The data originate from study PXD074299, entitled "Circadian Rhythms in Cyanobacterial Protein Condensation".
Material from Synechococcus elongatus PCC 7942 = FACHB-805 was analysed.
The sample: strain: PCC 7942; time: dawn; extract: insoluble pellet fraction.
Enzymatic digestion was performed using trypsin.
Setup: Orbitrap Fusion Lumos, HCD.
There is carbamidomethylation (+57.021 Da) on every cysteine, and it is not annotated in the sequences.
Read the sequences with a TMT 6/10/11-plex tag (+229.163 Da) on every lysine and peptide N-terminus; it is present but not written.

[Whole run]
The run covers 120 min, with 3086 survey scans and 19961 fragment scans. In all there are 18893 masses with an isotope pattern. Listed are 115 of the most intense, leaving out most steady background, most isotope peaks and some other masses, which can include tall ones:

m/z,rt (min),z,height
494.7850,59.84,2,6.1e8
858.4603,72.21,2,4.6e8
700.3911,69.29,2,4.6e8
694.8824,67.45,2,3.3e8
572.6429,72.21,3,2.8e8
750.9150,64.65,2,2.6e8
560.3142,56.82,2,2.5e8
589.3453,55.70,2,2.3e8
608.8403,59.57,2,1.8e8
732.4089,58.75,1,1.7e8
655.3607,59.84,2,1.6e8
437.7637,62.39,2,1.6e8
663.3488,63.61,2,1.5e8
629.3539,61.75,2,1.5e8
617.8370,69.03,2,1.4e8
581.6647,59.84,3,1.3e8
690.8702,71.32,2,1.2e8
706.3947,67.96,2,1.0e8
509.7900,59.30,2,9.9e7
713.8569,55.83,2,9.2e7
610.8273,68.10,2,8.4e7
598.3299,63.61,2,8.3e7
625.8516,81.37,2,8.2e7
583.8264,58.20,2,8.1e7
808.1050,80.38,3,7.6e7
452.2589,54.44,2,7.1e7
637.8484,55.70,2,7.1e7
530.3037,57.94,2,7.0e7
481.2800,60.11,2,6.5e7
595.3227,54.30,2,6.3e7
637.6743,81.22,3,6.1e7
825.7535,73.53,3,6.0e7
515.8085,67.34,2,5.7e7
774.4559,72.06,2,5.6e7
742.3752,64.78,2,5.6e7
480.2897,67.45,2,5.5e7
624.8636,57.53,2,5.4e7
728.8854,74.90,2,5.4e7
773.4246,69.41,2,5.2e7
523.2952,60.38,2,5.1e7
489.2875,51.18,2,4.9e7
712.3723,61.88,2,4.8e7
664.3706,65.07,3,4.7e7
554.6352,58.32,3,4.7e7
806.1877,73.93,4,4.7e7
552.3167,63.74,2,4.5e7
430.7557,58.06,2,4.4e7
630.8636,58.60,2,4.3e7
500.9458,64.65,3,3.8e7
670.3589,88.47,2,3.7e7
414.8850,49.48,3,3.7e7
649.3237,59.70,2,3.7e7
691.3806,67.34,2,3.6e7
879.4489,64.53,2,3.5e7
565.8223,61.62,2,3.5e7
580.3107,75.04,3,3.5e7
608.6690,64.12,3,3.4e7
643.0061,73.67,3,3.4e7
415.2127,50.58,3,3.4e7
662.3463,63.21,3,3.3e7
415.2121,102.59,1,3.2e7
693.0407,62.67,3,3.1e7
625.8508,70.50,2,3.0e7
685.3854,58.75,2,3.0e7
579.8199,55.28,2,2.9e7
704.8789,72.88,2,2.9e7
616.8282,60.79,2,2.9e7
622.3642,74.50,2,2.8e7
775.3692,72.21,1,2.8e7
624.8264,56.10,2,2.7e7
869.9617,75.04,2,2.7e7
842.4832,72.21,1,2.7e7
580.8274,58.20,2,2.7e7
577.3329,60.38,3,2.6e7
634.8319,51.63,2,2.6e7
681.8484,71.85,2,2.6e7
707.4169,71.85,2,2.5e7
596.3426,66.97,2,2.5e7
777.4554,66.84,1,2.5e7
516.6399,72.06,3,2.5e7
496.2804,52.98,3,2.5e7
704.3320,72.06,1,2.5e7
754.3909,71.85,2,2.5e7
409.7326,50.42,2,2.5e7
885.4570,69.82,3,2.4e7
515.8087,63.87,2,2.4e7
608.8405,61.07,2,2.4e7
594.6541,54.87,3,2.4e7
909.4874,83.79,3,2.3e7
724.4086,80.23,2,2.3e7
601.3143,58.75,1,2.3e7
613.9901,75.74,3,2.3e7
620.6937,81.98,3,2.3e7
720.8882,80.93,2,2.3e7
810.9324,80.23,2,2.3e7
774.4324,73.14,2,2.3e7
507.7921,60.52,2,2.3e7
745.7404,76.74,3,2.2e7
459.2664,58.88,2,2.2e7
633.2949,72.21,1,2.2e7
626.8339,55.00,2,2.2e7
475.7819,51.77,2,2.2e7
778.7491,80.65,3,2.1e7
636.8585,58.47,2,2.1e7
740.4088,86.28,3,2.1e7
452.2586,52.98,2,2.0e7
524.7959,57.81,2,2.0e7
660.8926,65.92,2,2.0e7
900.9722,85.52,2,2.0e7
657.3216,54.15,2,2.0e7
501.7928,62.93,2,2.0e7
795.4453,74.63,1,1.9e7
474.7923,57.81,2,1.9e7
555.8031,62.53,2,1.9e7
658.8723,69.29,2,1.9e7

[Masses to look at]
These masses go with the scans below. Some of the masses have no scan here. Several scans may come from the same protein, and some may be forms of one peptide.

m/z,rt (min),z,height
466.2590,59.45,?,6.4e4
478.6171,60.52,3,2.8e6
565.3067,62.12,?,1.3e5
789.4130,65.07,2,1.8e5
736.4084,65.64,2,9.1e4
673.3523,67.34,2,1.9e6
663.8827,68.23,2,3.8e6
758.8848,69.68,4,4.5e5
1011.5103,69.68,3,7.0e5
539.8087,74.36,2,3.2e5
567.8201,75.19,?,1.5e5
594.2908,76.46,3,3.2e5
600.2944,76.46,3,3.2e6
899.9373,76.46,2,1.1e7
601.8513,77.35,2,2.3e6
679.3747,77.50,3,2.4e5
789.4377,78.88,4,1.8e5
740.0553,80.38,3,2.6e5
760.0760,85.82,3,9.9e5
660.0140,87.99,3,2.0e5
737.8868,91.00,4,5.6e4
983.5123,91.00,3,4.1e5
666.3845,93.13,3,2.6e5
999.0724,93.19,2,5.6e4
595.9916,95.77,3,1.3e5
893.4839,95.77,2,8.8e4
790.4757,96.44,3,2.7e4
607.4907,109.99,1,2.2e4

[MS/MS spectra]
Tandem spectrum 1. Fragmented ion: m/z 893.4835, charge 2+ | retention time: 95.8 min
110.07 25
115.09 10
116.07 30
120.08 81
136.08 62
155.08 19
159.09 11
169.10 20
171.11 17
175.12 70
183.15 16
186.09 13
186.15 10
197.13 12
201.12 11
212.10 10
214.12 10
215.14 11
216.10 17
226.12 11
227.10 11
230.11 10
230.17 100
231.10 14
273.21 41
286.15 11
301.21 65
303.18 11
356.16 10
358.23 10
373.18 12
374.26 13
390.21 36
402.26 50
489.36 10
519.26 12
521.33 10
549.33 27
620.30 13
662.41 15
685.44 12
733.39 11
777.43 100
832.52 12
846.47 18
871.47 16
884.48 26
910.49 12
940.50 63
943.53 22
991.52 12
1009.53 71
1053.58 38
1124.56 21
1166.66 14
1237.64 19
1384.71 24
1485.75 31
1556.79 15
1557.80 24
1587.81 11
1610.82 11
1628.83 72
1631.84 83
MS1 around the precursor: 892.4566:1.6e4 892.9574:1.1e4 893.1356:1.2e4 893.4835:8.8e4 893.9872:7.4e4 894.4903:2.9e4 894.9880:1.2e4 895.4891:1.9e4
Best hit: ATFLDYLLTESQR
Confidence: 99%
Source protein: HTH-type transcriptional activator CmpR (cmpR, Q9F1R2)
Fragment matches: {"175.12": "y1", "303.18": "y2", "390.21": "y3", "519.26": "y4", "620.30": "y5", "733.39": "y6", "846.47": "y7", "1009.53": "y8", "1124.56": "y9", "1237.64": "y10", "1384.71": "y11", "1485.75": "y12", "301.21": "b1", "402.26": "b2", "549.33": "b3", "662.41": "b4", "777.43": "b5", "940.50": "b6", "1053.58": "b7", "1166.66": "b8", "286.15": "y2-NH3", "373.18": "y3-NH3", "991.52": "y8-H2O", "273.21": "a1", "374.26": "a2", "521.33": "a3", "884.48": "precursor-H2O++", "197.13": "LT-H2O internal", "215.14": "LT internal", "216.10": "SQ internal", "231.10": "TE internal", "120.08": "immonium F", "136.08": "immonium Y", "230.17": "whole tag"}

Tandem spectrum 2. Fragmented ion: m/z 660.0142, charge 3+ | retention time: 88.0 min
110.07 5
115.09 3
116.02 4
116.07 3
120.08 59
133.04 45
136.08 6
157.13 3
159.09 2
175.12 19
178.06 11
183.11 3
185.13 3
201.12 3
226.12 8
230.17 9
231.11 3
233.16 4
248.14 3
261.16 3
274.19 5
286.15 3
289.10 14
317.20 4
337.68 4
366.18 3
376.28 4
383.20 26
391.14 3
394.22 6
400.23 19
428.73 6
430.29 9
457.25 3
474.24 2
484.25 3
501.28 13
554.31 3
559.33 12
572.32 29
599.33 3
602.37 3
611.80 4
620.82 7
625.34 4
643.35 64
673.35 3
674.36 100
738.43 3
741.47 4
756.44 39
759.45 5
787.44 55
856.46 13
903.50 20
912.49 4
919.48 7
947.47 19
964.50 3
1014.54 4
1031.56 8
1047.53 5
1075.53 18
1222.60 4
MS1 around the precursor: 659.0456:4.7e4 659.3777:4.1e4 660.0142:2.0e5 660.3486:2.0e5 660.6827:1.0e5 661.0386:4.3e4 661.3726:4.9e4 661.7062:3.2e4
Best hit: SLEDLCQFLAATPQR
Confidence: 99%
Source protein: Nitrate import ATP-binding protein NrtC (nrtC, P38045)
Fragment matches: {"175.12": "y1", "400.23": "y3", "501.28": "y4", "572.32": "y5", "643.35": "y6", "756.44": "y7", "903.50": "y8", "1031.56": "y9", "317.20": "b1", "430.29": "b2", "559.33": "b3", "674.36": "b4", "787.44": "b5", "947.47": "b6", "1075.53": "b7", "1222.60": "b8", "286.15": "y2-NH3", "383.20": "y3-NH3", "484.25": "y4-NH3", "554.31": "y5-H2O", "625.34": "y6-H2O", "738.43": "y7-H2O", "1014.54": "y9-NH3", "759.45": "a5", "919.48": "a6", "1047.53": "a7", "157.13": "LA-CO internal", "185.13": "LA internal", "226.12": "PQ internal", "233.16": "FL-CO internal", "261.16": "FL internal", "289.10": "CQ internal", "120.08": "immonium F", "133.04": "immonium C(cam)", "230.17": "whole tag"}

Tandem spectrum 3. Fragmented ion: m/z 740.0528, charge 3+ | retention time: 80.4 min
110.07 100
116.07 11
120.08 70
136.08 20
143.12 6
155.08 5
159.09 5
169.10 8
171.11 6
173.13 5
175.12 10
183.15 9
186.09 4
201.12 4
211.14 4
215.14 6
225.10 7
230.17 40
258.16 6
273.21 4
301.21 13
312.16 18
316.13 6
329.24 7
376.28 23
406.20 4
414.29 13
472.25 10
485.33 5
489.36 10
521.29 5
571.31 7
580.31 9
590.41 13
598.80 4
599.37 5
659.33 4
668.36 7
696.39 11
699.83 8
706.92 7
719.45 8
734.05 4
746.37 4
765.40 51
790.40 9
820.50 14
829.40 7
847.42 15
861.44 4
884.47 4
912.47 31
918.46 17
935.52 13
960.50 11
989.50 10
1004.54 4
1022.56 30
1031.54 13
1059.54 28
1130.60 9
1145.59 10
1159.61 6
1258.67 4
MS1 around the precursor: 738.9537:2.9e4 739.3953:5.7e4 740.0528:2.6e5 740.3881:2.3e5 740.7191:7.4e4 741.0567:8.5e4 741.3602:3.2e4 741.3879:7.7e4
Best hit: VFSSDFFHSDTETLK
Confidence: 99%
Source protein: DUF760 domain-containing protein (sek0045, Q8GMQ2)
Fragment matches: {"376.28": "y1", "489.36": "y2", "590.41": "y3", "719.45": "y4", "820.50": "y5", "935.52": "y6", "1022.56": "y7", "1159.61": "y8", "580.31": "y8++", "329.24": "b1", "765.40": "b5", "912.47": "b6", "1059.54": "b7", "598.80": "b8++", "699.83": "b10++", "1004.54": "y7-H2O", "571.31": "y8-H2O++", "884.47": "a6", "1031.54": "a7", "734.05": "precursor-H2O+++", "215.14": "TL internal", "225.10": "HS internal", "110.07": "immonium H", "120.08": "immonium F", "230.17": "whole tag"}

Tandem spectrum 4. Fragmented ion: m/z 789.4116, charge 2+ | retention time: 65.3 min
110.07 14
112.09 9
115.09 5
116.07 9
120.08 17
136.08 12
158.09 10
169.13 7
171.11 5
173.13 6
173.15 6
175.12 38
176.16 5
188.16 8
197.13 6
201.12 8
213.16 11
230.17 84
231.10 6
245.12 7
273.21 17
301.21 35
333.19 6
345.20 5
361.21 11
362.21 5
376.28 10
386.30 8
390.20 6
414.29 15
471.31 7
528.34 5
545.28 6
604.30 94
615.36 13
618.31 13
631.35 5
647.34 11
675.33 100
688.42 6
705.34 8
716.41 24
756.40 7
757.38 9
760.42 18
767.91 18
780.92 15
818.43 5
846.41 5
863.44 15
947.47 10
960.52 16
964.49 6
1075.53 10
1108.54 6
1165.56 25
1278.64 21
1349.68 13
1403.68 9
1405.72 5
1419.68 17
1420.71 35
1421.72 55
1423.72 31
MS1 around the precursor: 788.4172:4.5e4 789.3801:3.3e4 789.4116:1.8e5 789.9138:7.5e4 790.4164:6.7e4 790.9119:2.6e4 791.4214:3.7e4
Best hit: CLDSIEQQTVR
Confidence: 99%
Source protein: Probable glycosly transferase (Synpcc7942_2027, Q31LL2)
Fragment matches: {"175.12": "y1", "631.35": "y5", "960.52": "y8", "390.20": "b1", "618.31": "b3", "705.34": "b4", "818.43": "b5", "947.47": "b6", "1075.53": "b7", "1403.68": "b10", "158.09": "y1-NH3", "362.21": "a1", "112.09": "immonium R-NH3", "230.17": "whole tag"}
Another precursor seems to contribute: ALGGSTPFGQTASR (2+), giving y3 333.19, b2 414.29, b3 471.31, b4 528.34, b5 615.36, b6 716.41, y8 863.44, y9 964.49, y11 1108.54, y12 1165.56, y13 1278.64

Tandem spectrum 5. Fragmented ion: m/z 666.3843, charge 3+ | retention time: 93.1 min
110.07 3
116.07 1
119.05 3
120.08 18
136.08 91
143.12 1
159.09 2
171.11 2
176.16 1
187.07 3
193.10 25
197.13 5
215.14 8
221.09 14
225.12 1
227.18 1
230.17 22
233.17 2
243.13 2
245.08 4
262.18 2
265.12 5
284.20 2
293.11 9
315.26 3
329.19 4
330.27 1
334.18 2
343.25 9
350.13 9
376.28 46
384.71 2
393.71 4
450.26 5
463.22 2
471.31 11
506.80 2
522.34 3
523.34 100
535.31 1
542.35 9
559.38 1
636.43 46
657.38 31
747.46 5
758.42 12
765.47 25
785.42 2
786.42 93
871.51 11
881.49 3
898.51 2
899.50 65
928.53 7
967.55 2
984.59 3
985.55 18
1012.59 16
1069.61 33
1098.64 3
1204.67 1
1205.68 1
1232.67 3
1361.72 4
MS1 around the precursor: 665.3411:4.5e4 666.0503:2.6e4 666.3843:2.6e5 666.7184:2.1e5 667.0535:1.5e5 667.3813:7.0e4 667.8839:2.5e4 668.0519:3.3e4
Best hit: IQADELLGYEIFK
Confidence: 99%
Source protein: Uncharacterized FAD-dependent dehydrogenase (Synpcc7942_1262, Q31NS7)
Fragment matches: {"376.28": "y1", "523.34": "y2", "262.18": "y2++", "636.43": "y3", "765.47": "y4", "928.53": "y5", "985.55": "y6", "1098.64": "y7", "343.25": "b1", "471.31": "b2", "542.35": "b3", "657.38": "b4", "786.42": "b5", "899.50": "b6", "1012.59": "b7", "1069.61": "b8", "1232.67": "b9", "1361.72": "b10", "747.46": "y4-H2O", "967.55": "y6-H2O", "881.49": "b6-H2O", "315.26": "a1", "758.42": "a5", "871.51": "a6", "984.59": "a7", "1204.67": "a9", "143.12": "LG-CO internal", "171.11": "LG internal", "187.07": "AD internal", "193.10": "GY-CO internal", "215.14": "EL-CO internal", "221.09": "GY internal", "225.12": "EL-H2O internal", "227.18": "LL internal", "243.13": "EL internal", "245.08": "DE internal", "265.12": "YE-CO internal", "284.20": "LLG internal", "293.11": "YE internal", "334.18": "LGY internal", "350.13": "GYE internal", "463.22": "LGYE internal", "120.08": "immonium F", "136.08": "immonium Y", "230.17": "whole tag", "1205.68": "a9 13C"}

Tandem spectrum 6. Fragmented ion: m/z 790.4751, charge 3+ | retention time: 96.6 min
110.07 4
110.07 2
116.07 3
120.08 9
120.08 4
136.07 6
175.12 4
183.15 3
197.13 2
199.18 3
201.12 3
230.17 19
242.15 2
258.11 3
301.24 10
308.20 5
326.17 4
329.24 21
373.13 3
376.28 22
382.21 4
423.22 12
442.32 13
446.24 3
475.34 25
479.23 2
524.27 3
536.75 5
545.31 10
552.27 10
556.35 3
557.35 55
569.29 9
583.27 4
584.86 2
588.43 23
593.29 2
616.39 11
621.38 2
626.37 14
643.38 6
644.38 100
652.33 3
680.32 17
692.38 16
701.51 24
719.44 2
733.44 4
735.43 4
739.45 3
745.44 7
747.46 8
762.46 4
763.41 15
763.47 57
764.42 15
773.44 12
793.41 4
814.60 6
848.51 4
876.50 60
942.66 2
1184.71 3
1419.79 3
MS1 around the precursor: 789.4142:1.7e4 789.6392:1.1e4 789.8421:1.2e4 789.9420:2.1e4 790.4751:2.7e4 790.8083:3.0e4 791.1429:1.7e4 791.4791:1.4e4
Best hit: DTVFALPPLDEQILIVK
Confidence: 99%
Source protein: Type I restriction-modification (Synpcc7942_1064, Q31PC5)
Fragment matches: {"376.28": "y1", "475.34": "y2", "588.43": "y3", "701.51": "y4", "814.60": "y5", "942.66": "y6", "747.46": "y11++", "446.24": "b2", "545.31": "b3", "692.38": "b4", "763.41": "b5", "876.50": "b6", "584.86": "y8-H2O++", "735.43": "a5", "848.51": "a6", "308.20": "LPP internal", "326.17": "PLD internal", "373.13": "DEQ internal", "423.22": "PPLD internal", "552.27": "PPLDE internal", "583.27": "PLDEQ internal", "680.32": "PPLDEQ internal", "120.08": "immonium F", "230.17": "whole tag"}

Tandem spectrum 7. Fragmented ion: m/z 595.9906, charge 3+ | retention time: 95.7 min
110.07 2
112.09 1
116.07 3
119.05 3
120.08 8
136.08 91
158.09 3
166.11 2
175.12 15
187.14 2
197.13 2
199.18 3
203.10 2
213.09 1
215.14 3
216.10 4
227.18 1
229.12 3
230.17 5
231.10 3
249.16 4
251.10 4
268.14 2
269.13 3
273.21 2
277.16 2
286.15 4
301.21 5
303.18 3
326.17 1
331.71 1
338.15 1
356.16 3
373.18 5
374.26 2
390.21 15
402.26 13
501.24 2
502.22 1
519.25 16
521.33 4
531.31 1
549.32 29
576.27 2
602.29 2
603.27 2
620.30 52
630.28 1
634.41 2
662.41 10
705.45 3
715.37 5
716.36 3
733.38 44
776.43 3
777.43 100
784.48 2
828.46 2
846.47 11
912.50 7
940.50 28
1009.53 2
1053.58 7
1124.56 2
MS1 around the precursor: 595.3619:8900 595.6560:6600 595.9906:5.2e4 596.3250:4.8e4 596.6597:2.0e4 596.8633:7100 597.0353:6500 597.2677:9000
The same neutral mass as scan 1, at another charge and at about the same time. The peaks in common include that scan's y2, y3, y4, y5, y6, y7, y8 and y9.
Best hit: ATFLDYLLTESQR
Confidence: 99%
Source protein: HTH-type transcriptional activator CmpR (cmpR, Q9F1R2)
Fragment matches: {"175.12": "y1", "303.18": "y2", "390.21": "y3", "519.25": "y4", "620.30": "y5", "733.38": "y6", "846.47": "y7", "1009.53": "y8", "1124.56": "y9", "301.21": "b1", "402.26": "b2", "549.32": "b3", "662.41": "b4", "777.43": "b5", "940.50": "b6", "1053.58": "b7", "158.09": "y1-NH3", "286.15": "y2-NH3", "373.18": "y3-NH3", "501.24": "y4-H2O", "502.22": "y4-NH3", "602.29": "y5-H2O", "603.27": "y5-NH3", "715.37": "y6-H2O", "716.36": "y6-NH3", "828.46": "y7-H2O", "531.31": "b3-H2O", "273.21": "a1", "374.26": "a2", "521.33": "a3", "634.41": "a4", "912.50": "a6", "187.14": "LT-CO internal", "197.13": "LT-H2O internal", "199.18": "LL-CO internal", "203.10": "TE-CO internal", "213.09": "TE-H2O internal", "215.14": "LT internal", "216.10": "SQ internal", "227.18": "LL internal", "229.12": "LD internal", "231.10": "TE internal", "249.16": "YL-CO internal", "277.16": "YL internal", "112.09": "immonium R-NH3", "120.08": "immonium F", "136.08": "immonium Y", "230.17": "whole tag"}

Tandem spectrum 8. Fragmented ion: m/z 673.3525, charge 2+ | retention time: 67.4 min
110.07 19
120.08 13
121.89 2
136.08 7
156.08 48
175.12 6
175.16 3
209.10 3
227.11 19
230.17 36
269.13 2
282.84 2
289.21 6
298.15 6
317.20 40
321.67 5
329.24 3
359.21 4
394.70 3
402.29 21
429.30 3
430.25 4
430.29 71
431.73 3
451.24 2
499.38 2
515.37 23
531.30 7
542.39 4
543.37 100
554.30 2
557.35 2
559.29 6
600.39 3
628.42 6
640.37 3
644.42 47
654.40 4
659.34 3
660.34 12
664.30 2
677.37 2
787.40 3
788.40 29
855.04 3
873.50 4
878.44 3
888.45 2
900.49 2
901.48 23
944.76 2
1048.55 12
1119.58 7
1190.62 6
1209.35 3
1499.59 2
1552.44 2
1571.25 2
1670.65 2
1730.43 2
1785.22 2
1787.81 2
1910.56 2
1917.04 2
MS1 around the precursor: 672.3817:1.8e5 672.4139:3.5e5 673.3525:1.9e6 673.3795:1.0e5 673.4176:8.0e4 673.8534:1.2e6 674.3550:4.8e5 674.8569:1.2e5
Best hit: EATEQLFAAH
Confidence: 99%
Source protein: HTH-type transcriptional activator CmpR (cmpR, Q9F1R2)
Fragment matches: {"156.08": "y1", "227.11": "y2", "298.15": "y3", "359.21": "b1", "430.25": "b2", "531.30": "b3", "660.34": "b4", "788.40": "b5", "901.48": "b6", "1048.55": "b7", "1119.58": "b8", "1190.62": "b9", "209.10": "y2-H2O", "873.50": "a6", "110.07": "immonium H", "120.08": "immonium F", "230.17": "whole tag"}

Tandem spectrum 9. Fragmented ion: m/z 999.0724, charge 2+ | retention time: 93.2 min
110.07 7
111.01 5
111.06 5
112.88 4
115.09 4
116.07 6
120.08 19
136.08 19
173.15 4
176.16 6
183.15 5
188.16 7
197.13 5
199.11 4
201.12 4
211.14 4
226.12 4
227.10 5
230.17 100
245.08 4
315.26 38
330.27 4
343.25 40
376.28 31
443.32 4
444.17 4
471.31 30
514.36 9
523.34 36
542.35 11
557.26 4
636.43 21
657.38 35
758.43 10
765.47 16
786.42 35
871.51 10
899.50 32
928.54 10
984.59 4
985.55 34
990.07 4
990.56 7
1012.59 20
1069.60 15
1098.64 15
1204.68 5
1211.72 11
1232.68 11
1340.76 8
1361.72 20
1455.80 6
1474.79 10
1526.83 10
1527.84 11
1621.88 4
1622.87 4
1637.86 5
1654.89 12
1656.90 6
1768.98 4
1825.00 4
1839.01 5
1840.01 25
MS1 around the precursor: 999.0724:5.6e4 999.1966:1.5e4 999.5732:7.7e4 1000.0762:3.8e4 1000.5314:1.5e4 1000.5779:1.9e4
Same neutral mass as scan 5, at another charge and at about the same time. Recurring here: scan 5's b10, y1, y2, y3, y4, y5, y6 and y7.
Best hit: IQADELLGYEIFK
Confidence: 99%
Source protein: Uncharacterized FAD-dependent dehydrogenase (Synpcc7942_1262, Q31NS7)
Fragment matches: {"376.28": "y1", "523.34": "y2", "636.43": "y3", "765.47": "y4", "928.54": "y5", "985.55": "y6", "1098.64": "y7", "1211.72": "y8", "1340.76": "y9", "1455.80": "y10", "1526.83": "y11", "1654.89": "y12", "343.25": "b1", "471.31": "b2", "542.35": "b3", "657.38": "b4", "786.42": "b5", "899.50": "b6", "1012.59": "b7", "1069.60": "b8", "1232.68": "b9", "1361.72": "b10", "1474.79": "b11", "1621.88": "b12", "1637.86": "y12-NH3", "315.26": "a1", "443.32": "a2", "514.36": "a3", "758.43": "a5", "871.51": "a6", "984.59": "a7", "1204.68": "a9", "990.07": "precursor-H2O++", "990.56": "precursor-NH3++", "245.08": "DE internal", "444.17": "QADE internal", "120.08": "immonium F", "136.08": "immonium Y", "230.17": "whole tag", "1527.84": "y11 13C", "1622.87": "b12 13C"}

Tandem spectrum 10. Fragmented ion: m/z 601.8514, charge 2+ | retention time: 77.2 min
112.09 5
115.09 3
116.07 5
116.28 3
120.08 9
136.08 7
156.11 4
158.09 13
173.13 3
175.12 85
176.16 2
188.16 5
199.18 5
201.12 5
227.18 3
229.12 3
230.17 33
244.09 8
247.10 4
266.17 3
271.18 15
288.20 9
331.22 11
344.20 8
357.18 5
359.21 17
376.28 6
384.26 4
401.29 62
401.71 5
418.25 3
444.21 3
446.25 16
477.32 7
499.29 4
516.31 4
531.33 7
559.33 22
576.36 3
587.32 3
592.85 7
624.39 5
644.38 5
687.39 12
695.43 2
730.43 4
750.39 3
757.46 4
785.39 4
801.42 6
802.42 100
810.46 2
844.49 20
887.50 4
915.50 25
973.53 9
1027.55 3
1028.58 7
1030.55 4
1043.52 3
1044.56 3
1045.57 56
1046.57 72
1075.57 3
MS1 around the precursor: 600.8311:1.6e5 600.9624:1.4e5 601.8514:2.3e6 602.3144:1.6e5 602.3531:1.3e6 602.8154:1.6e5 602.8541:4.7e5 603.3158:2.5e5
Best hit: ESLQDLLR
Confidence: 99%
Source protein: Diaminopimelate decarboxylase (lysA, Q31RM5)
Fragment matches: {"175.12": "y1", "288.20": "y2", "401.29": "y3", "516.31": "y4", "644.38": "y5", "757.46": "y6", "844.49": "y7", "359.21": "b1", "446.25": "b2", "559.33": "b3", "687.39": "b4", "802.42": "b5", "915.50": "b6", "1028.58": "b7", "158.09": "y1-NH3", "271.18": "y2-NH3", "384.26": "y3-NH3", "499.29": "y4-NH3", "785.39": "b5-NH3", "331.22": "a1", "418.25": "a2", "531.33": "a3", "887.50": "a6", "592.85": "precursor-H2O++", "173.13": "SL-CO internal", "199.18": "LL-CO internal", "201.12": "SL internal", "227.18": "LL internal", "229.12": "DL internal", "244.09": "QD internal", "357.18": "LQD internal", "444.21": "SLQD internal", "112.09": "immonium R-NH3", "230.17": "whole tag"}

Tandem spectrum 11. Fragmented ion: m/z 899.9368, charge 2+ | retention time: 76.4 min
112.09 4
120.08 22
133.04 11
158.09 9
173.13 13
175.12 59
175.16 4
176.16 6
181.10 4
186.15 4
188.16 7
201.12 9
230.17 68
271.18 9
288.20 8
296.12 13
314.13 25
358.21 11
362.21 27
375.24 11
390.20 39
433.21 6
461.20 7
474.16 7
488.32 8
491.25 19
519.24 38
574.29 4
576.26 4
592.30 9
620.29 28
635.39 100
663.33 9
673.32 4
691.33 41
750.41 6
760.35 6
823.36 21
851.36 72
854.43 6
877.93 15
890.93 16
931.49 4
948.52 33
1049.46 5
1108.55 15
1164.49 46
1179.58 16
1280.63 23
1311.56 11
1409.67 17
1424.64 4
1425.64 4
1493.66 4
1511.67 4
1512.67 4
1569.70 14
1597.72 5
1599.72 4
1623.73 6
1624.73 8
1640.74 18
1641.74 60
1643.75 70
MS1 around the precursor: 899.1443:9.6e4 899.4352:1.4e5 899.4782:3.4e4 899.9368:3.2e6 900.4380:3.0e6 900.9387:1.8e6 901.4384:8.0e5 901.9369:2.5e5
Best hit: CETACPTDFLSIR
Confidence: 99%
Source protein: Photosystem I iron-sulfur center (psaC, Q31QV2)
Fragment matches: {"175.12": "y1", "288.20": "y2", "375.24": "y3", "488.32": "y4", "635.39": "y5", "750.41": "y6", "948.52": "y8", "1108.55": "y9", "1179.58": "y10", "1280.63": "y11", "1409.67": "y12", "390.20": "b1", "519.24": "b2", "620.29": "b3", "691.33": "b4", "851.36": "b5", "1049.46": "b7", "1164.49": "b8", "1311.56": "b9", "1424.64": "b10", "1511.67": "b11", "158.09": "y1-NH3", "271.18": "y2-NH3", "358.21": "y3-NH3", "931.49": "y8-NH3", "673.32": "b4-H2O", "1493.66": "b11-H2O", "362.21": "a1", "491.25": "a2", "592.30": "a3", "663.33": "a4", "823.36": "a5", "890.93": "precursor-H2O++", "173.13": "LS-CO internal", "201.12": "LS internal", "296.12": "PTD-H2O internal", "314.13": "PTD internal", "461.20": "PTDF internal", "474.16": "CPTD internal", "574.29": "PTDFL internal", "112.09": "immonium R-NH3", "120.08": "immonium F", "133.04": "immonium C(cam)", "230.17": "whole tag", "1425.64": "b10 13C", "1512.67": "b11 13C"}

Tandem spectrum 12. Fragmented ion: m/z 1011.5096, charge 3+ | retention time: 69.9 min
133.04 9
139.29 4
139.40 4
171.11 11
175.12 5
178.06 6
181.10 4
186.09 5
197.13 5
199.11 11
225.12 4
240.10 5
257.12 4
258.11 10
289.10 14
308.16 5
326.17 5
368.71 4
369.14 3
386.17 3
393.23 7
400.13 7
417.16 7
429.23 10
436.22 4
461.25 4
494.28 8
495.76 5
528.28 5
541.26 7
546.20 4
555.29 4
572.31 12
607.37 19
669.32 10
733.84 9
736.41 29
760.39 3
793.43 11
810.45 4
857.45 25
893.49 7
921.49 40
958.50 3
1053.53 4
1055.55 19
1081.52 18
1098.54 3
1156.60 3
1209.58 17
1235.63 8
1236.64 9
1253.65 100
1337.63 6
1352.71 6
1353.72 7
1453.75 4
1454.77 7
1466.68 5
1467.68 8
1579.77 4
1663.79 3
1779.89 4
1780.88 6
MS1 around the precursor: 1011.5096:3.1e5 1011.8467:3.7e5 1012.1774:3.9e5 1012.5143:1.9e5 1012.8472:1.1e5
Best hit: YTIEGQCQQELTVPTPTPSTPSNVR
Confidence: 99%
Source protein: Xylose repressor (Synpcc7942_2111, Q31LC8)
Fragment matches: {"175.12": "y1", "572.31": "y5", "760.39": "y7", "857.45": "y8", "429.23": "y8++", "958.50": "y9", "1055.55": "y10", "528.28": "y10++", "1156.60": "y11", "1253.65": "y12", "1352.71": "y13", "1453.75": "y14", "393.23": "b1", "494.28": "b2", "607.37": "b3", "736.41": "b4", "793.43": "b5", "921.49": "b6", "1081.52": "b7", "1209.58": "b8", "1337.63": "b9", "1466.68": "b10", "1579.77": "b11", "1779.89": "b13", "555.29": "y5-NH3", "1235.63": "y12-H2O", "1663.79": "b12-NH3", "893.49": "a6", "1053.53": "a7", "171.11": "PT-CO internal", "181.10": "PT-H2O internal", "186.09": "GQ internal", "197.13": "VP internal", "199.11": "PT internal", "240.10": "QE-H2O internal", "257.12": "QQ internal", "258.11": "QE internal", "289.10": "QC internal", "386.17": "QQE internal", "417.16": "QCQ internal", "546.20": "CQQE internal", "133.04": "immonium C(cam)", "1236.64": "y12-H2O 13C", "1353.72": "y13 13C", "1454.77": "y14 13C", "1467.68": "b10 13C", "1780.88": "b13 13C"}

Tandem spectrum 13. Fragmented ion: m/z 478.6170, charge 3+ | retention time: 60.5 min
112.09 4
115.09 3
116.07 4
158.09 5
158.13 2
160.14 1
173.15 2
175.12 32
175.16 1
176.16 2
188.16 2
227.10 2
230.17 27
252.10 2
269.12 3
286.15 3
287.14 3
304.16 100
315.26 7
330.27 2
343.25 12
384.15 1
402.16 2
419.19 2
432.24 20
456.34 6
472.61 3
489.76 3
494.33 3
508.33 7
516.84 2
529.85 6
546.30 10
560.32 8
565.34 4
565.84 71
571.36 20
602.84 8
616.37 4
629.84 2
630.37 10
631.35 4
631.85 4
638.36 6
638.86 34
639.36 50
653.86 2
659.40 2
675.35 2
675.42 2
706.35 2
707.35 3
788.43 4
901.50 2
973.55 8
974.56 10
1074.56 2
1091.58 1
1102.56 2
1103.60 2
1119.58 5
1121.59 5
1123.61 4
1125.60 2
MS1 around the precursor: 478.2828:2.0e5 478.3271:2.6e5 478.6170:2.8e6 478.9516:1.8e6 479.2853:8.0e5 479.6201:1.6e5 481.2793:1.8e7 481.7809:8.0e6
Best hit: ILDSKDER
Confidence: 99%
Source protein: Histidine--tRNA ligase (hisS, Q31KX6)
Fragment matches: {"175.12": "y1", "304.16": "y2", "419.19": "y3", "432.24": "y5++", "489.76": "y6++", "1091.58": "y7", "546.30": "y7++", "343.25": "b1", "456.34": "b2", "571.36": "b3", "508.33": "b5++", "565.84": "b6++", "630.37": "b7++", "158.09": "y1-NH3", "286.15": "y2-H2O", "287.14": "y2-NH3", "402.16": "y3-NH3", "1074.56": "y7-NH3", "315.26": "a1", "472.61": "precursor-H2O+++", "560.32": "DSK internal", "675.35": "DSKD internal", "112.09": "immonium R-NH3", "230.17": "whole tag"}

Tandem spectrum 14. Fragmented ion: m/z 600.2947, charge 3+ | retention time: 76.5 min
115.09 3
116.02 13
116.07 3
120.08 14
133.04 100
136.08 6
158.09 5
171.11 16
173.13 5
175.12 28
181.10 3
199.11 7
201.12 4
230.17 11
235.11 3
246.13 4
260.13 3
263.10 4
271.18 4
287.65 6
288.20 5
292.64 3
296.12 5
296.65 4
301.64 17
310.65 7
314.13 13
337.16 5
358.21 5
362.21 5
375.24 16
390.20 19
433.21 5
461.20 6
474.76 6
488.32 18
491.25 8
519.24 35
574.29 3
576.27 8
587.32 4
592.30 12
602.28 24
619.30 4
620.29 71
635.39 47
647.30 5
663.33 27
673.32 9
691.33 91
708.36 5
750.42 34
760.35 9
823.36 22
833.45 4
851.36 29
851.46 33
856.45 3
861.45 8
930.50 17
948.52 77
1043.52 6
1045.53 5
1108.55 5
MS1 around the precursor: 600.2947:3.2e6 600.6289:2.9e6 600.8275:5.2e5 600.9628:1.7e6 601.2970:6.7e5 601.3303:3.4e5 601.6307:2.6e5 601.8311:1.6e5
Same neutral mass as scan 11, at another charge and at about the same time. The peaks in common include scan 11's y1, y2, y3, y4, y5, y6, y8 and y9.
Best hit: CETACPTDFLSIR
Confidence: 99%
Source protein: Photosystem I iron-sulfur center (psaC, Q31QV2)
Fragment matches: {"175.12": "y1", "288.20": "y2", "375.24": "y3", "488.32": "y4", "635.39": "y5", "750.42": "y6", "851.46": "y7", "948.52": "y8", "474.76": "y8++", "1108.55": "y9", "390.20": "b1", "519.24": "b2", "620.29": "b3", "691.33": "b4", "851.36": "b5", "158.09": "y1-NH3", "271.18": "y2-NH3", "358.21": "y3-NH3", "833.45": "y7-H2O", "930.50": "y8-H2O", "602.28": "b3-H2O", "673.32": "b4-H2O", "362.21": "a1", "491.25": "a2", "592.30": "a3", "663.33": "a4", "823.36": "a5", "171.11": "PT-CO internal", "173.13": "LS-CO internal", "181.10": "PT-H2O internal", "199.11": "PT internal", "201.12": "LS internal", "235.11": "DF-CO internal", "263.10": "DF internal", "296.12": "PTD-H2O internal", "314.13": "PTD internal", "461.20": "PTDF internal", "574.29": "PTDFL internal", "120.08": "immonium F", "133.04": "immonium C(cam)", "230.17": "whole tag"}

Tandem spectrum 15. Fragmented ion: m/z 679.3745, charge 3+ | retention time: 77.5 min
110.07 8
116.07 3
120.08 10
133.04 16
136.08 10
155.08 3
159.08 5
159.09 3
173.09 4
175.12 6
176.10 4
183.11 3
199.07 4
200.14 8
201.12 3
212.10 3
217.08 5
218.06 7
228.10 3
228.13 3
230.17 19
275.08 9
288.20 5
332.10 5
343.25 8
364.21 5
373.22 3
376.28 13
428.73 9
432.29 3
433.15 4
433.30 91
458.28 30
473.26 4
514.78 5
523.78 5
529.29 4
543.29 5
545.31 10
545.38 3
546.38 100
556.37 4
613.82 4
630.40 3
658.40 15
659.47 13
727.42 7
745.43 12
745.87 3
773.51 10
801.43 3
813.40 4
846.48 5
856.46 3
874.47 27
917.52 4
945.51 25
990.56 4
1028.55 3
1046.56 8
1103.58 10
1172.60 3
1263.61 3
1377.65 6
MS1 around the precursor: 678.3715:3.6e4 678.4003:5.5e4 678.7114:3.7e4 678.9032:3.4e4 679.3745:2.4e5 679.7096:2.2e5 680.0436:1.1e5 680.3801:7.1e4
Best hit: LN[Deamidated]SLSEATGCNILGK
Confidence: 99%
Source protein: cysteine synthase (Synpcc7942_0171, Q31RW6)
Fragment matches: {"376.28": "y1", "433.30": "y2", "546.38": "y3", "659.47": "y4", "773.51": "y5", "990.56": "y7", "343.25": "b1", "458.28": "b2", "545.31": "b3", "658.40": "b4", "745.43": "b5", "874.47": "b6", "945.51": "b7", "1046.56": "b8", "1103.58": "b9", "1263.61": "b10", "1377.65": "b11", "727.42": "b5-H2O", "856.46": "b6-H2O", "1028.55": "b8-H2O", "630.40": "a4", "846.48": "a6", "917.52": "a7", "155.08": "AT-H2O internal", "159.08": "TG internal", "173.09": "AT internal", "183.11": "SL-H2O internal", "199.07": "SE-H2O internal", "200.14": "NI-CO internal", "201.12": "SL internal", "217.08": "SE internal", "218.06": "GC internal", "228.13": "NI internal", "275.08": "CN internal", "332.10": "GCN internal", "433.15": "TGCN internal", "133.04": "immonium C(cam)", "230.17": "whole tag"}

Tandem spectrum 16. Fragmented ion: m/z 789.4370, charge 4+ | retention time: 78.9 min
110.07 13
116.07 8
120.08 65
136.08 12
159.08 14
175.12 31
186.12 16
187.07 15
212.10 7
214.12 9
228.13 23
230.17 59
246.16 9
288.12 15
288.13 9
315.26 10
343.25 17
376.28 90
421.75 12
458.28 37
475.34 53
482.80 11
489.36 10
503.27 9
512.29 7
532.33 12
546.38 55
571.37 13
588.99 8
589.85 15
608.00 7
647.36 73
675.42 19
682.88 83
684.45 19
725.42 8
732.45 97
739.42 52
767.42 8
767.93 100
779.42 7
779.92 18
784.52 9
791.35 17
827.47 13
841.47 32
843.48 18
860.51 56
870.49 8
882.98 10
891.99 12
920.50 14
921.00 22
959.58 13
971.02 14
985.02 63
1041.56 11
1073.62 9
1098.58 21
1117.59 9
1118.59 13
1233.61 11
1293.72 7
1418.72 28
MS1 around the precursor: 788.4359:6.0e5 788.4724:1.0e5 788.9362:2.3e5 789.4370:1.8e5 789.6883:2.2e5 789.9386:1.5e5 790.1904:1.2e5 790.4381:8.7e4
Best hit: RLSHAGLVDDALGFTGEINVQGEAVK
Confidence: 99%
Source protein: Fructose-1,6-bisphosphatase class 1 (fbp, Q59943)
Fragment matches: {"376.28": "y1", "475.34": "y2", "546.38": "y3", "675.42": "y4", "732.45": "y5", "860.51": "y6", "959.58": "y7", "1073.62": "y8", "482.80": "b7++", "532.33": "b8++", "589.85": "b9++", "1293.72": "b10", "647.36": "b10++", "682.88": "b11++", "739.42": "b12++", "767.93": "b13++", "512.29": "b13+++", "841.47": "b14++", "891.99": "b15++", "920.50": "b16++", "985.02": "b17++", "1041.56": "b18++", "1098.58": "b19++", "843.48": "y6-NH3", "421.75": "y6-H2O++", "882.98": "b15-H2O++", "159.08": "TG internal", "186.12": "NV-CO internal", "187.07": "DA internal", "214.12": "NV internal", "228.13": "IN internal", "288.12": "TGE internal", "110.07": "immonium H", "120.08": "immonium F", "230.17": "whole tag", "921.00": "b16++ 13C"}

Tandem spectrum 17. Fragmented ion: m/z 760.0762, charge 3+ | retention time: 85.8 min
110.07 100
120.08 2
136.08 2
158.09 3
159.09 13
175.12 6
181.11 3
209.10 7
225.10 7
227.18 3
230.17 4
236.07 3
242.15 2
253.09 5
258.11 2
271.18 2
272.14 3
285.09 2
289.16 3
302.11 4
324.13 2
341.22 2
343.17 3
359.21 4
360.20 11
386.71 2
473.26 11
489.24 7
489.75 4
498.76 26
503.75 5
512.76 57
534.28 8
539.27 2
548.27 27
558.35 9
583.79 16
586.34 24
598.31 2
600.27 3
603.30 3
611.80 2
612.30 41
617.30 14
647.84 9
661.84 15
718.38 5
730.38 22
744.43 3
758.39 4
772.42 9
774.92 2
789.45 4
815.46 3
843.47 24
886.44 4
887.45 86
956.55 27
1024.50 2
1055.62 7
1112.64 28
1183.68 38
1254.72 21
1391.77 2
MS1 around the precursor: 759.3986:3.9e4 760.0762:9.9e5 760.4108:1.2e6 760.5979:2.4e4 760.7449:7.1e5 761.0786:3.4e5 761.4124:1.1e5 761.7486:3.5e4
Best hit: ENIWDHAAGVLLLQEAGGR
Confidence: 99%
Source protein: Ammonium transporter protein Amt1-like (Synpcc7942_0965, Q31PM4)
Fragment matches: {"175.12": "y1", "289.16": "y3", "360.20": "y4", "489.24": "y5", "617.30": "y6", "730.38": "y7", "843.47": "y8", "956.55": "y9", "1055.62": "y10", "1112.64": "y11", "1183.68": "y12", "1254.72": "y13", "1391.77": "y14", "359.21": "b1", "473.26": "b2", "586.34": "b3", "772.42": "b4", "887.45": "b5", "1024.50": "b6", "512.76": "b6++", "548.27": "b7++", "583.79": "b8++", "612.30": "b9++", "661.84": "b10++", "718.38": "b11++", "774.92": "b12++", "158.09": "y1-NH3", "272.14": "y3-NH3", "343.17": "y4-NH3", "600.27": "y6-NH3", "503.75": "b6-H2O++", "539.27": "b7-H2O++", "603.30": "b9-H2O++", "558.35": "a3", "744.43": "a4", "181.11": "HA-CO internal", "209.10": "HA internal", "225.10": "DH-CO internal", "227.18": "LL internal", "242.15": "LQ internal", "253.09": "DH internal", "258.11": "QE internal", "302.11": "WD internal", "324.13": "DHA internal", "341.22": "AGVL internal", "110.07": "immonium H", "159.09": "immonium W", "230.17": "whole tag"}

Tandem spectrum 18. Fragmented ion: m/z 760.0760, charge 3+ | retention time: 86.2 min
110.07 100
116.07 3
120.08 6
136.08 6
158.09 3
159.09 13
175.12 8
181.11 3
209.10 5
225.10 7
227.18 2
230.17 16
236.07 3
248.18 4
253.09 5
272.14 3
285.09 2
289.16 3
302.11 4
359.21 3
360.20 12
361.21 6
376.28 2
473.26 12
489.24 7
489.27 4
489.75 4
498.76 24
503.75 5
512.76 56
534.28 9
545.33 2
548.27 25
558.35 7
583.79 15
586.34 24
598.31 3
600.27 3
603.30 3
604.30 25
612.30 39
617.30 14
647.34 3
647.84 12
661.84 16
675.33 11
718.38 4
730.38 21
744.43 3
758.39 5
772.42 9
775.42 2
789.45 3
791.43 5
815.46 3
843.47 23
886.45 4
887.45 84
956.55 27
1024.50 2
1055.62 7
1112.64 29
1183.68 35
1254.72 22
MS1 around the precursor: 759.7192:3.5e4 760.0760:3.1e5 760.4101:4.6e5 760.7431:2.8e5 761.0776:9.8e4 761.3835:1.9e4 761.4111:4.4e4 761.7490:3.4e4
Same precursor as scan 17 and at about the same time. Recurring here: scan 17's y6, y7, y8, y9, y10, y11, y12 and y13.
Best hit: ENIWDHAAGVLLLQEAGGR
Confidence: 99%
Source protein: Ammonium transporter protein Amt1-like (Synpcc7942_0965, Q31PM4)
Fragment matches: {"175.12": "y1", "289.16": "y3", "360.20": "y4", "489.24": "y5", "617.30": "y6", "730.38": "y7", "843.47": "y8", "956.55": "y9", "1055.62": "y10", "1112.64": "y11", "1183.68": "y12", "1254.72": "y13", "359.21": "b1", "473.26": "b2", "586.34": "b3", "772.42": "b4", "887.45": "b5", "1024.50": "b6", "512.76": "b6++", "548.27": "b7++", "583.79": "b8++", "612.30": "b9++", "661.84": "b10++", "718.38": "b11++", "158.09": "y1-NH3", "272.14": "y3-NH3", "600.27": "y6-NH3", "503.75": "b6-H2O++", "603.30": "b9-H2O++", "558.35": "a3", "744.43": "a4", "181.11": "HA-CO internal", "209.10": "HA internal", "225.10": "DH-CO internal", "227.18": "LL internal", "253.09": "DH internal", "302.11": "WD internal", "110.07": "immonium H", "159.09": "immonium W", "230.17": "whole tag"}

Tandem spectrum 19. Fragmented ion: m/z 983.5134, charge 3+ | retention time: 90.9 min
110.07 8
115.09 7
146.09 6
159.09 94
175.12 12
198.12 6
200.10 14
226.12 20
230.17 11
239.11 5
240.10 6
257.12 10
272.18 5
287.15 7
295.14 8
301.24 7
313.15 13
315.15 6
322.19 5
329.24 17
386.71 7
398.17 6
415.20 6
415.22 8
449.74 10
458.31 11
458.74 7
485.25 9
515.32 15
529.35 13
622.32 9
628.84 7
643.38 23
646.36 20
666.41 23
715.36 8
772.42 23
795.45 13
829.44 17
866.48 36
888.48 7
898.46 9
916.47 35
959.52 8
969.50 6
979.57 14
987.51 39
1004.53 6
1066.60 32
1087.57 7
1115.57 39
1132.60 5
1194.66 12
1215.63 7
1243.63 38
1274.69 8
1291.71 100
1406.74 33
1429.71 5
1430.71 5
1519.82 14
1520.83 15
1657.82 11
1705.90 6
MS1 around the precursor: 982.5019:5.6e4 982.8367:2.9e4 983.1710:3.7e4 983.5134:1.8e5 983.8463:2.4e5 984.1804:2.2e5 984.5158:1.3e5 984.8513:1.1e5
Best hit: VWQEGSAQQWLDPQSIAEHAGLLR
Confidence: 99%
Source protein: Uncharacterized protein (Synpcc7942_2260, Q31KX9)
Fragment matches: {"175.12": "y1", "458.31": "y4", "529.35": "y5", "666.41": "y6", "795.45": "y7", "866.48": "y8", "979.57": "y9", "1066.60": "y10", "1194.66": "y11", "1291.71": "y12", "646.36": "y12++", "1406.74": "y13", "1519.82": "y14", "1705.90": "y15", "329.24": "b1", "515.32": "b2", "643.38": "b3", "772.42": "b4", "829.44": "b5", "916.47": "b6", "987.51": "b7", "1115.57": "b8", "1243.63": "b9", "1429.71": "b10", "1657.82": "b12", "1274.69": "y12-NH3", "898.46": "b6-H2O", "969.50": "b7-H2O", "301.24": "a1", "888.48": "a6", "959.52": "a7", "1087.57": "a8", "1215.63": "a9", "198.12": "PQ-CO internal", "200.10": "AQ internal", "226.12": "PQ internal", "257.12": "QQ internal", "287.15": "WQ-CO internal", "295.14": "PQS-H2O internal", "313.15": "PQS internal", "315.15": "WQ internal", "415.20": "WLD internal", "110.07": "immonium H", "159.09": "immonium W", "230.17": "whole tag", "1430.71": "b10 13C", "1520.83": "y14 13C"}

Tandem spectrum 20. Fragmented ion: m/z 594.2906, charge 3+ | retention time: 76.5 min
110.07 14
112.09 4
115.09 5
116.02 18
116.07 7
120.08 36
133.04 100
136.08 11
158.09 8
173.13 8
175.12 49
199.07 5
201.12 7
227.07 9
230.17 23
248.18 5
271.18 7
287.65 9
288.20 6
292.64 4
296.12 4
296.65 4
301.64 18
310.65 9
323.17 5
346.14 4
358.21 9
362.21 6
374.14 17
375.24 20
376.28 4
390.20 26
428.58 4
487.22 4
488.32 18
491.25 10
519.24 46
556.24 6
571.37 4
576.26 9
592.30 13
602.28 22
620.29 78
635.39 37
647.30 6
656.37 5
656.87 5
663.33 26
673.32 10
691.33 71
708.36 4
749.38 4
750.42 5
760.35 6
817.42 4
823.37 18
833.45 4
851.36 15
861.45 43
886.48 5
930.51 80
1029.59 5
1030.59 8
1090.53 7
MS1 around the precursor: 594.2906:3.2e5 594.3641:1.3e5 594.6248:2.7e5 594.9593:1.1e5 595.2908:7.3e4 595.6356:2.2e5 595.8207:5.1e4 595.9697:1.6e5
Relative to scan 11, this peptide measures about 18.01 Da lighter. Recurring here: scan 11's b4, b5, y1, y2, y3, y4, y5 and y6. Shifted by that mass: that scan's y8 to 930.51, y9 to 1090.53.
Best hit: CETACPT[Dehydrated]DFLSIR
Confidence: 85%
Runners-up: CETACPTD[Dehydrated]FLSIR (prob. 5%)
The peaks do not settle the modification site.
Source protein: Photosystem I iron-sulfur center (psaC, Q31QV2)
Fragment matches under the best match: {"175.12": "y1", "288.20": "y2", "375.24": "y3", "488.32": "y4", "635.39": "y5", "750.42": "y6", "833.45": "y7", "930.51": "y8", "1090.53": "y9", "390.20": "b1", "519.24": "b2", "620.29": "b3", "691.33": "b4", "851.36": "b5", "158.09": "y1-NH3", "271.18": "y2-NH3", "358.21": "y3-NH3", "602.28": "b3-H2O", "673.32": "b4-H2O", "362.21": "a1", "491.25": "a2", "592.30": "a3", "663.33": "a4", "823.37": "a5", "173.13": "LS-CO internal", "199.07": "T[Dehydrated]D internal", "201.12": "LS internal", "296.12": "PT[Dehydrated]D internal", "346.14": "T[Dehydrated]DF internal", "112.09": "immonium R-NH3", "120.08": "immonium F", "133.04": "immonium C(cam)", "230.17": "whole tag"}

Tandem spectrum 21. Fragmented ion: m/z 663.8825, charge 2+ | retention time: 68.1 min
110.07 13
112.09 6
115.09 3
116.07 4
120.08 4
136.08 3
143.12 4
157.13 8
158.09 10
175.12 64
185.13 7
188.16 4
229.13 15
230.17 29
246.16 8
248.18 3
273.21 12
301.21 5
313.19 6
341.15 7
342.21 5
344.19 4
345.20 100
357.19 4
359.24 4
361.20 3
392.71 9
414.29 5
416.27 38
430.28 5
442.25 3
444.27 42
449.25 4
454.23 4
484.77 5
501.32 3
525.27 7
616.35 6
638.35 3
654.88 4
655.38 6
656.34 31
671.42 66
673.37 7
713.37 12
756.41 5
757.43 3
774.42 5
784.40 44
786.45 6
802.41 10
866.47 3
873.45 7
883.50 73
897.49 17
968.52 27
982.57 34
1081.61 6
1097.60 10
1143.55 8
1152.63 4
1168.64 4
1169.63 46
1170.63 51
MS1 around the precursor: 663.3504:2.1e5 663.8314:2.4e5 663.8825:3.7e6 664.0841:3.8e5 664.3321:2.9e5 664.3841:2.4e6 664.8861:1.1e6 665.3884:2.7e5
Best hit: DVPDGALAIAR
Confidence: 99%
Source protein: Bifunctional protein GlmU (glmU, Q31RJ9)
Fragment matches: {"175.12": "y1", "246.16": "y2", "359.24": "y3", "430.28": "y4", "671.42": "y7", "786.45": "y8", "883.50": "y9", "442.25": "y9++", "982.57": "y10", "345.20": "b1", "444.27": "b2", "656.34": "b4", "713.37": "b5", "784.40": "b6", "897.49": "b7", "968.52": "b8", "1081.61": "b9", "158.09": "y1-NH3", "229.13": "y2-NH3", "342.21": "y3-NH3", "866.47": "y9-NH3", "416.27": "a2", "756.41": "a6", "654.88": "precursor-H2O++", "157.13": "AL-CO internal", "185.13": "AL internal", "313.19": "GALA internal", "341.15": "PDGA internal", "454.23": "PDGAL internal", "525.27": "PDGALA internal", "112.09": "immonium R-NH3", "230.17": "whole tag"}

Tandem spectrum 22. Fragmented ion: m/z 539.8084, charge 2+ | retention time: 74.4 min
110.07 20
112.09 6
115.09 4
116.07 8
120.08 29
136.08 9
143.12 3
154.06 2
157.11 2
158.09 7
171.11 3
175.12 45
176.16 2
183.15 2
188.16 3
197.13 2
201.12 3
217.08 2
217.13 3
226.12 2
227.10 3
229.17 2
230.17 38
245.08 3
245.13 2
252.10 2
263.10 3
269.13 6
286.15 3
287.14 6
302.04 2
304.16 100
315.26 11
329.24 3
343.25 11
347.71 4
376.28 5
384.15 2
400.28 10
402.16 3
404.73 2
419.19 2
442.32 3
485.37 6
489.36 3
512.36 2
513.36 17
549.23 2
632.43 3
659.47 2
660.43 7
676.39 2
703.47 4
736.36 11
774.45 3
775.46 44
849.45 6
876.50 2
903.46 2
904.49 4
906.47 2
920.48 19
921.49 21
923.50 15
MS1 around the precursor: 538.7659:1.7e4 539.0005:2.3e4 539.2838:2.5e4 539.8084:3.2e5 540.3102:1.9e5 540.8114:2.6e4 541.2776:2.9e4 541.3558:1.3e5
Best hit: IGLFDER
Confidence: 99%
Source protein: Probable glycosly transferase (Synpcc7942_2027, Q31LL2)
Fragment matches: {"175.12": "y1", "304.16": "y2", "419.19": "y3", "736.36": "y6", "343.25": "b1", "400.28": "b2", "513.36": "b3", "660.43": "b4", "775.46": "b5", "904.49": "b6", "157.11": "y1-H2O", "158.09": "y1-NH3", "286.15": "y2-H2O", "287.14": "y2-NH3", "402.16": "y3-NH3", "549.23": "y4-NH3", "315.26": "a1", "485.37": "a3", "632.43": "a4", "876.50": "a6", "143.12": "GL-CO internal", "171.11": "GL internal", "217.08": "DE-CO internal", "245.08": "DE internal", "263.10": "FD internal", "112.09": "immonium R-NH3", "120.08": "immonium F", "230.17": "whole tag"}

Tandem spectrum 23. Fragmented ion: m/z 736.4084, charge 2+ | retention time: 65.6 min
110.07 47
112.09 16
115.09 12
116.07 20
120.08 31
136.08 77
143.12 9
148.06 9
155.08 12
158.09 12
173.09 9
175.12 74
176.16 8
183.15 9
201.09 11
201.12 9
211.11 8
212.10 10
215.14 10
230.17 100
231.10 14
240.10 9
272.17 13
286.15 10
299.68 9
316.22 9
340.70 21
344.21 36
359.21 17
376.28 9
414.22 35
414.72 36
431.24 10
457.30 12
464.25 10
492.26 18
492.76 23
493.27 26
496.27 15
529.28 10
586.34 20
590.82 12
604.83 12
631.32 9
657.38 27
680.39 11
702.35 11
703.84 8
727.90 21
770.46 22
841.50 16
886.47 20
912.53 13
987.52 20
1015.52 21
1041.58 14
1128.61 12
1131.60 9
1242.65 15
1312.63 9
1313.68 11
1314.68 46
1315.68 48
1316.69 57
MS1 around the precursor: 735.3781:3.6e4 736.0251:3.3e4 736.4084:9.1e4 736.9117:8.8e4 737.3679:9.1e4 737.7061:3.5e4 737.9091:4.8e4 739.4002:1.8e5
Best hit: NLEAIAAEQQR
Confidence: 99%
Source protein: Diaminopimelate decarboxylase (lysA, Q31RM5)
Fragment matches: {"175.12": "y1", "431.24": "y3", "702.35": "y6", "886.47": "y8", "1015.52": "y9", "1128.61": "y10", "344.21": "b1", "457.30": "b2", "586.34": "b3", "657.38": "b4", "770.46": "b5", "841.50": "b6", "912.53": "b7", "1041.58": "b8", "158.09": "y1-NH3", "286.15": "y2-NH3", "316.22": "a1", "727.90": "precursor-NH3++", "112.09": "immonium R-NH3", "230.17": "whole tag"}

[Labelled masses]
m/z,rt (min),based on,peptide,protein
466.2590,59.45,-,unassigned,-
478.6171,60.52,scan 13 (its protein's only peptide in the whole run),ILDSKDER,hisS (rests on one peptide)
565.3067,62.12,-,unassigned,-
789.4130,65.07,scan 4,CLDSIEQQTVR,Probable glycosly transferase (Q31LL2)
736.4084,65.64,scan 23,NLEAIAAEQQR,lysA
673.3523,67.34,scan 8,EATEQLFAAH,cmpR
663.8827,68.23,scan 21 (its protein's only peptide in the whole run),DVPDGALAIAR,glmU (rests on one peptide)
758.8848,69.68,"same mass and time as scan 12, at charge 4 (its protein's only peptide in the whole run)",YTIEGQCQQELTVPTPTPSTPSNVR,Xylose repressor (Q31LC8) (rests on one peptide)
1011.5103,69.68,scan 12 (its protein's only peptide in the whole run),YTIEGQCQQELTVPTPTPSTPSNVR,Xylose repressor (Q31LC8) (rests on one peptide)
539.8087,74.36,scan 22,IGLFDER,Probable glycosly transferase (Q31LL2)
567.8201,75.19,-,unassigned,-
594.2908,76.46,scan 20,CETACPT[Dehydrated]DFLSIR (site uncertain),psaC
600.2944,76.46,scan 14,CETACPTDFLSIR,psaC
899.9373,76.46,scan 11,CETACPTDFLSIR,psaC
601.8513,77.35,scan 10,ESLQDLLR,lysA
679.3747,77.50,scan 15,LN[Deamidated]SLSEATGCNILGK,cysteine synthase (Q31RW6)
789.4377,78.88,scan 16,RLSHAGLVDDALGFTGEINVQGEAVK,fbp
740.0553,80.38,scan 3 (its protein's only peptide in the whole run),VFSSDFFHSDTETLK,DUF760 domain-containing protein (Q8GMQ2) (rests on one peptide)
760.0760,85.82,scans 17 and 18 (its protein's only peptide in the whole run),ENIWDHAAGVLLLQEAGGR,Ammonium transporter protein Amt1-like (Q31PM4) (rests on one peptide)
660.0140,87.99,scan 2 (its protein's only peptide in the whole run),SLEDLCQFLAATPQR,nrtC (rests on one peptide)
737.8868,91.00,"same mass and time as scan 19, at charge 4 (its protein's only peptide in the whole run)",VWQEGSAQQWLDPQSIAEHAGLLR,Uncharacterized protein (Q31KX9) (rests on one peptide)
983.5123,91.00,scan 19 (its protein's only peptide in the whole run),VWQEGSAQQWLDPQSIAEHAGLLR,Uncharacterized protein (Q31KX9) (rests on one peptide)
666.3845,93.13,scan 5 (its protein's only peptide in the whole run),IQADELLGYEIFK,Uncharacterized FAD-dependent dehydrogenase (Q31NS7) (rests on one peptide)
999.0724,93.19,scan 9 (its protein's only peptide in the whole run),IQADELLGYEIFK,Uncharacterized FAD-dependent dehydrogenase (Q31NS7) (rests on one peptide)
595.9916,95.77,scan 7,ATFLDYLLTESQR,cmpR
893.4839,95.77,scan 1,ATFLDYLLTESQR,cmpR
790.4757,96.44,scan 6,DTVFALPPLDEQILIVK,Type I restriction-modification (Q31PC5)
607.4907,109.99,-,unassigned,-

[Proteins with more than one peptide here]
- Scans 1, 7 and 8: 2 peptides of HTH-type transcriptional activator CmpR (cmpR, Q9F1R2). These scans cover residues 204-213 and 285-297 of its 323 residues.
- Scans 4 and 22: 2 peptides of Probable glycosly transferase (Synpcc7942_2027, Q31LL2). These scans cover residues 20-30 and 160-166 of its 247 residues.
- Scans 10 and 23: 2 peptides of Diaminopimelate decarboxylase (lysA, Q31RM5). These scans cover residues 167-177 and 447-454 of its 464 residues.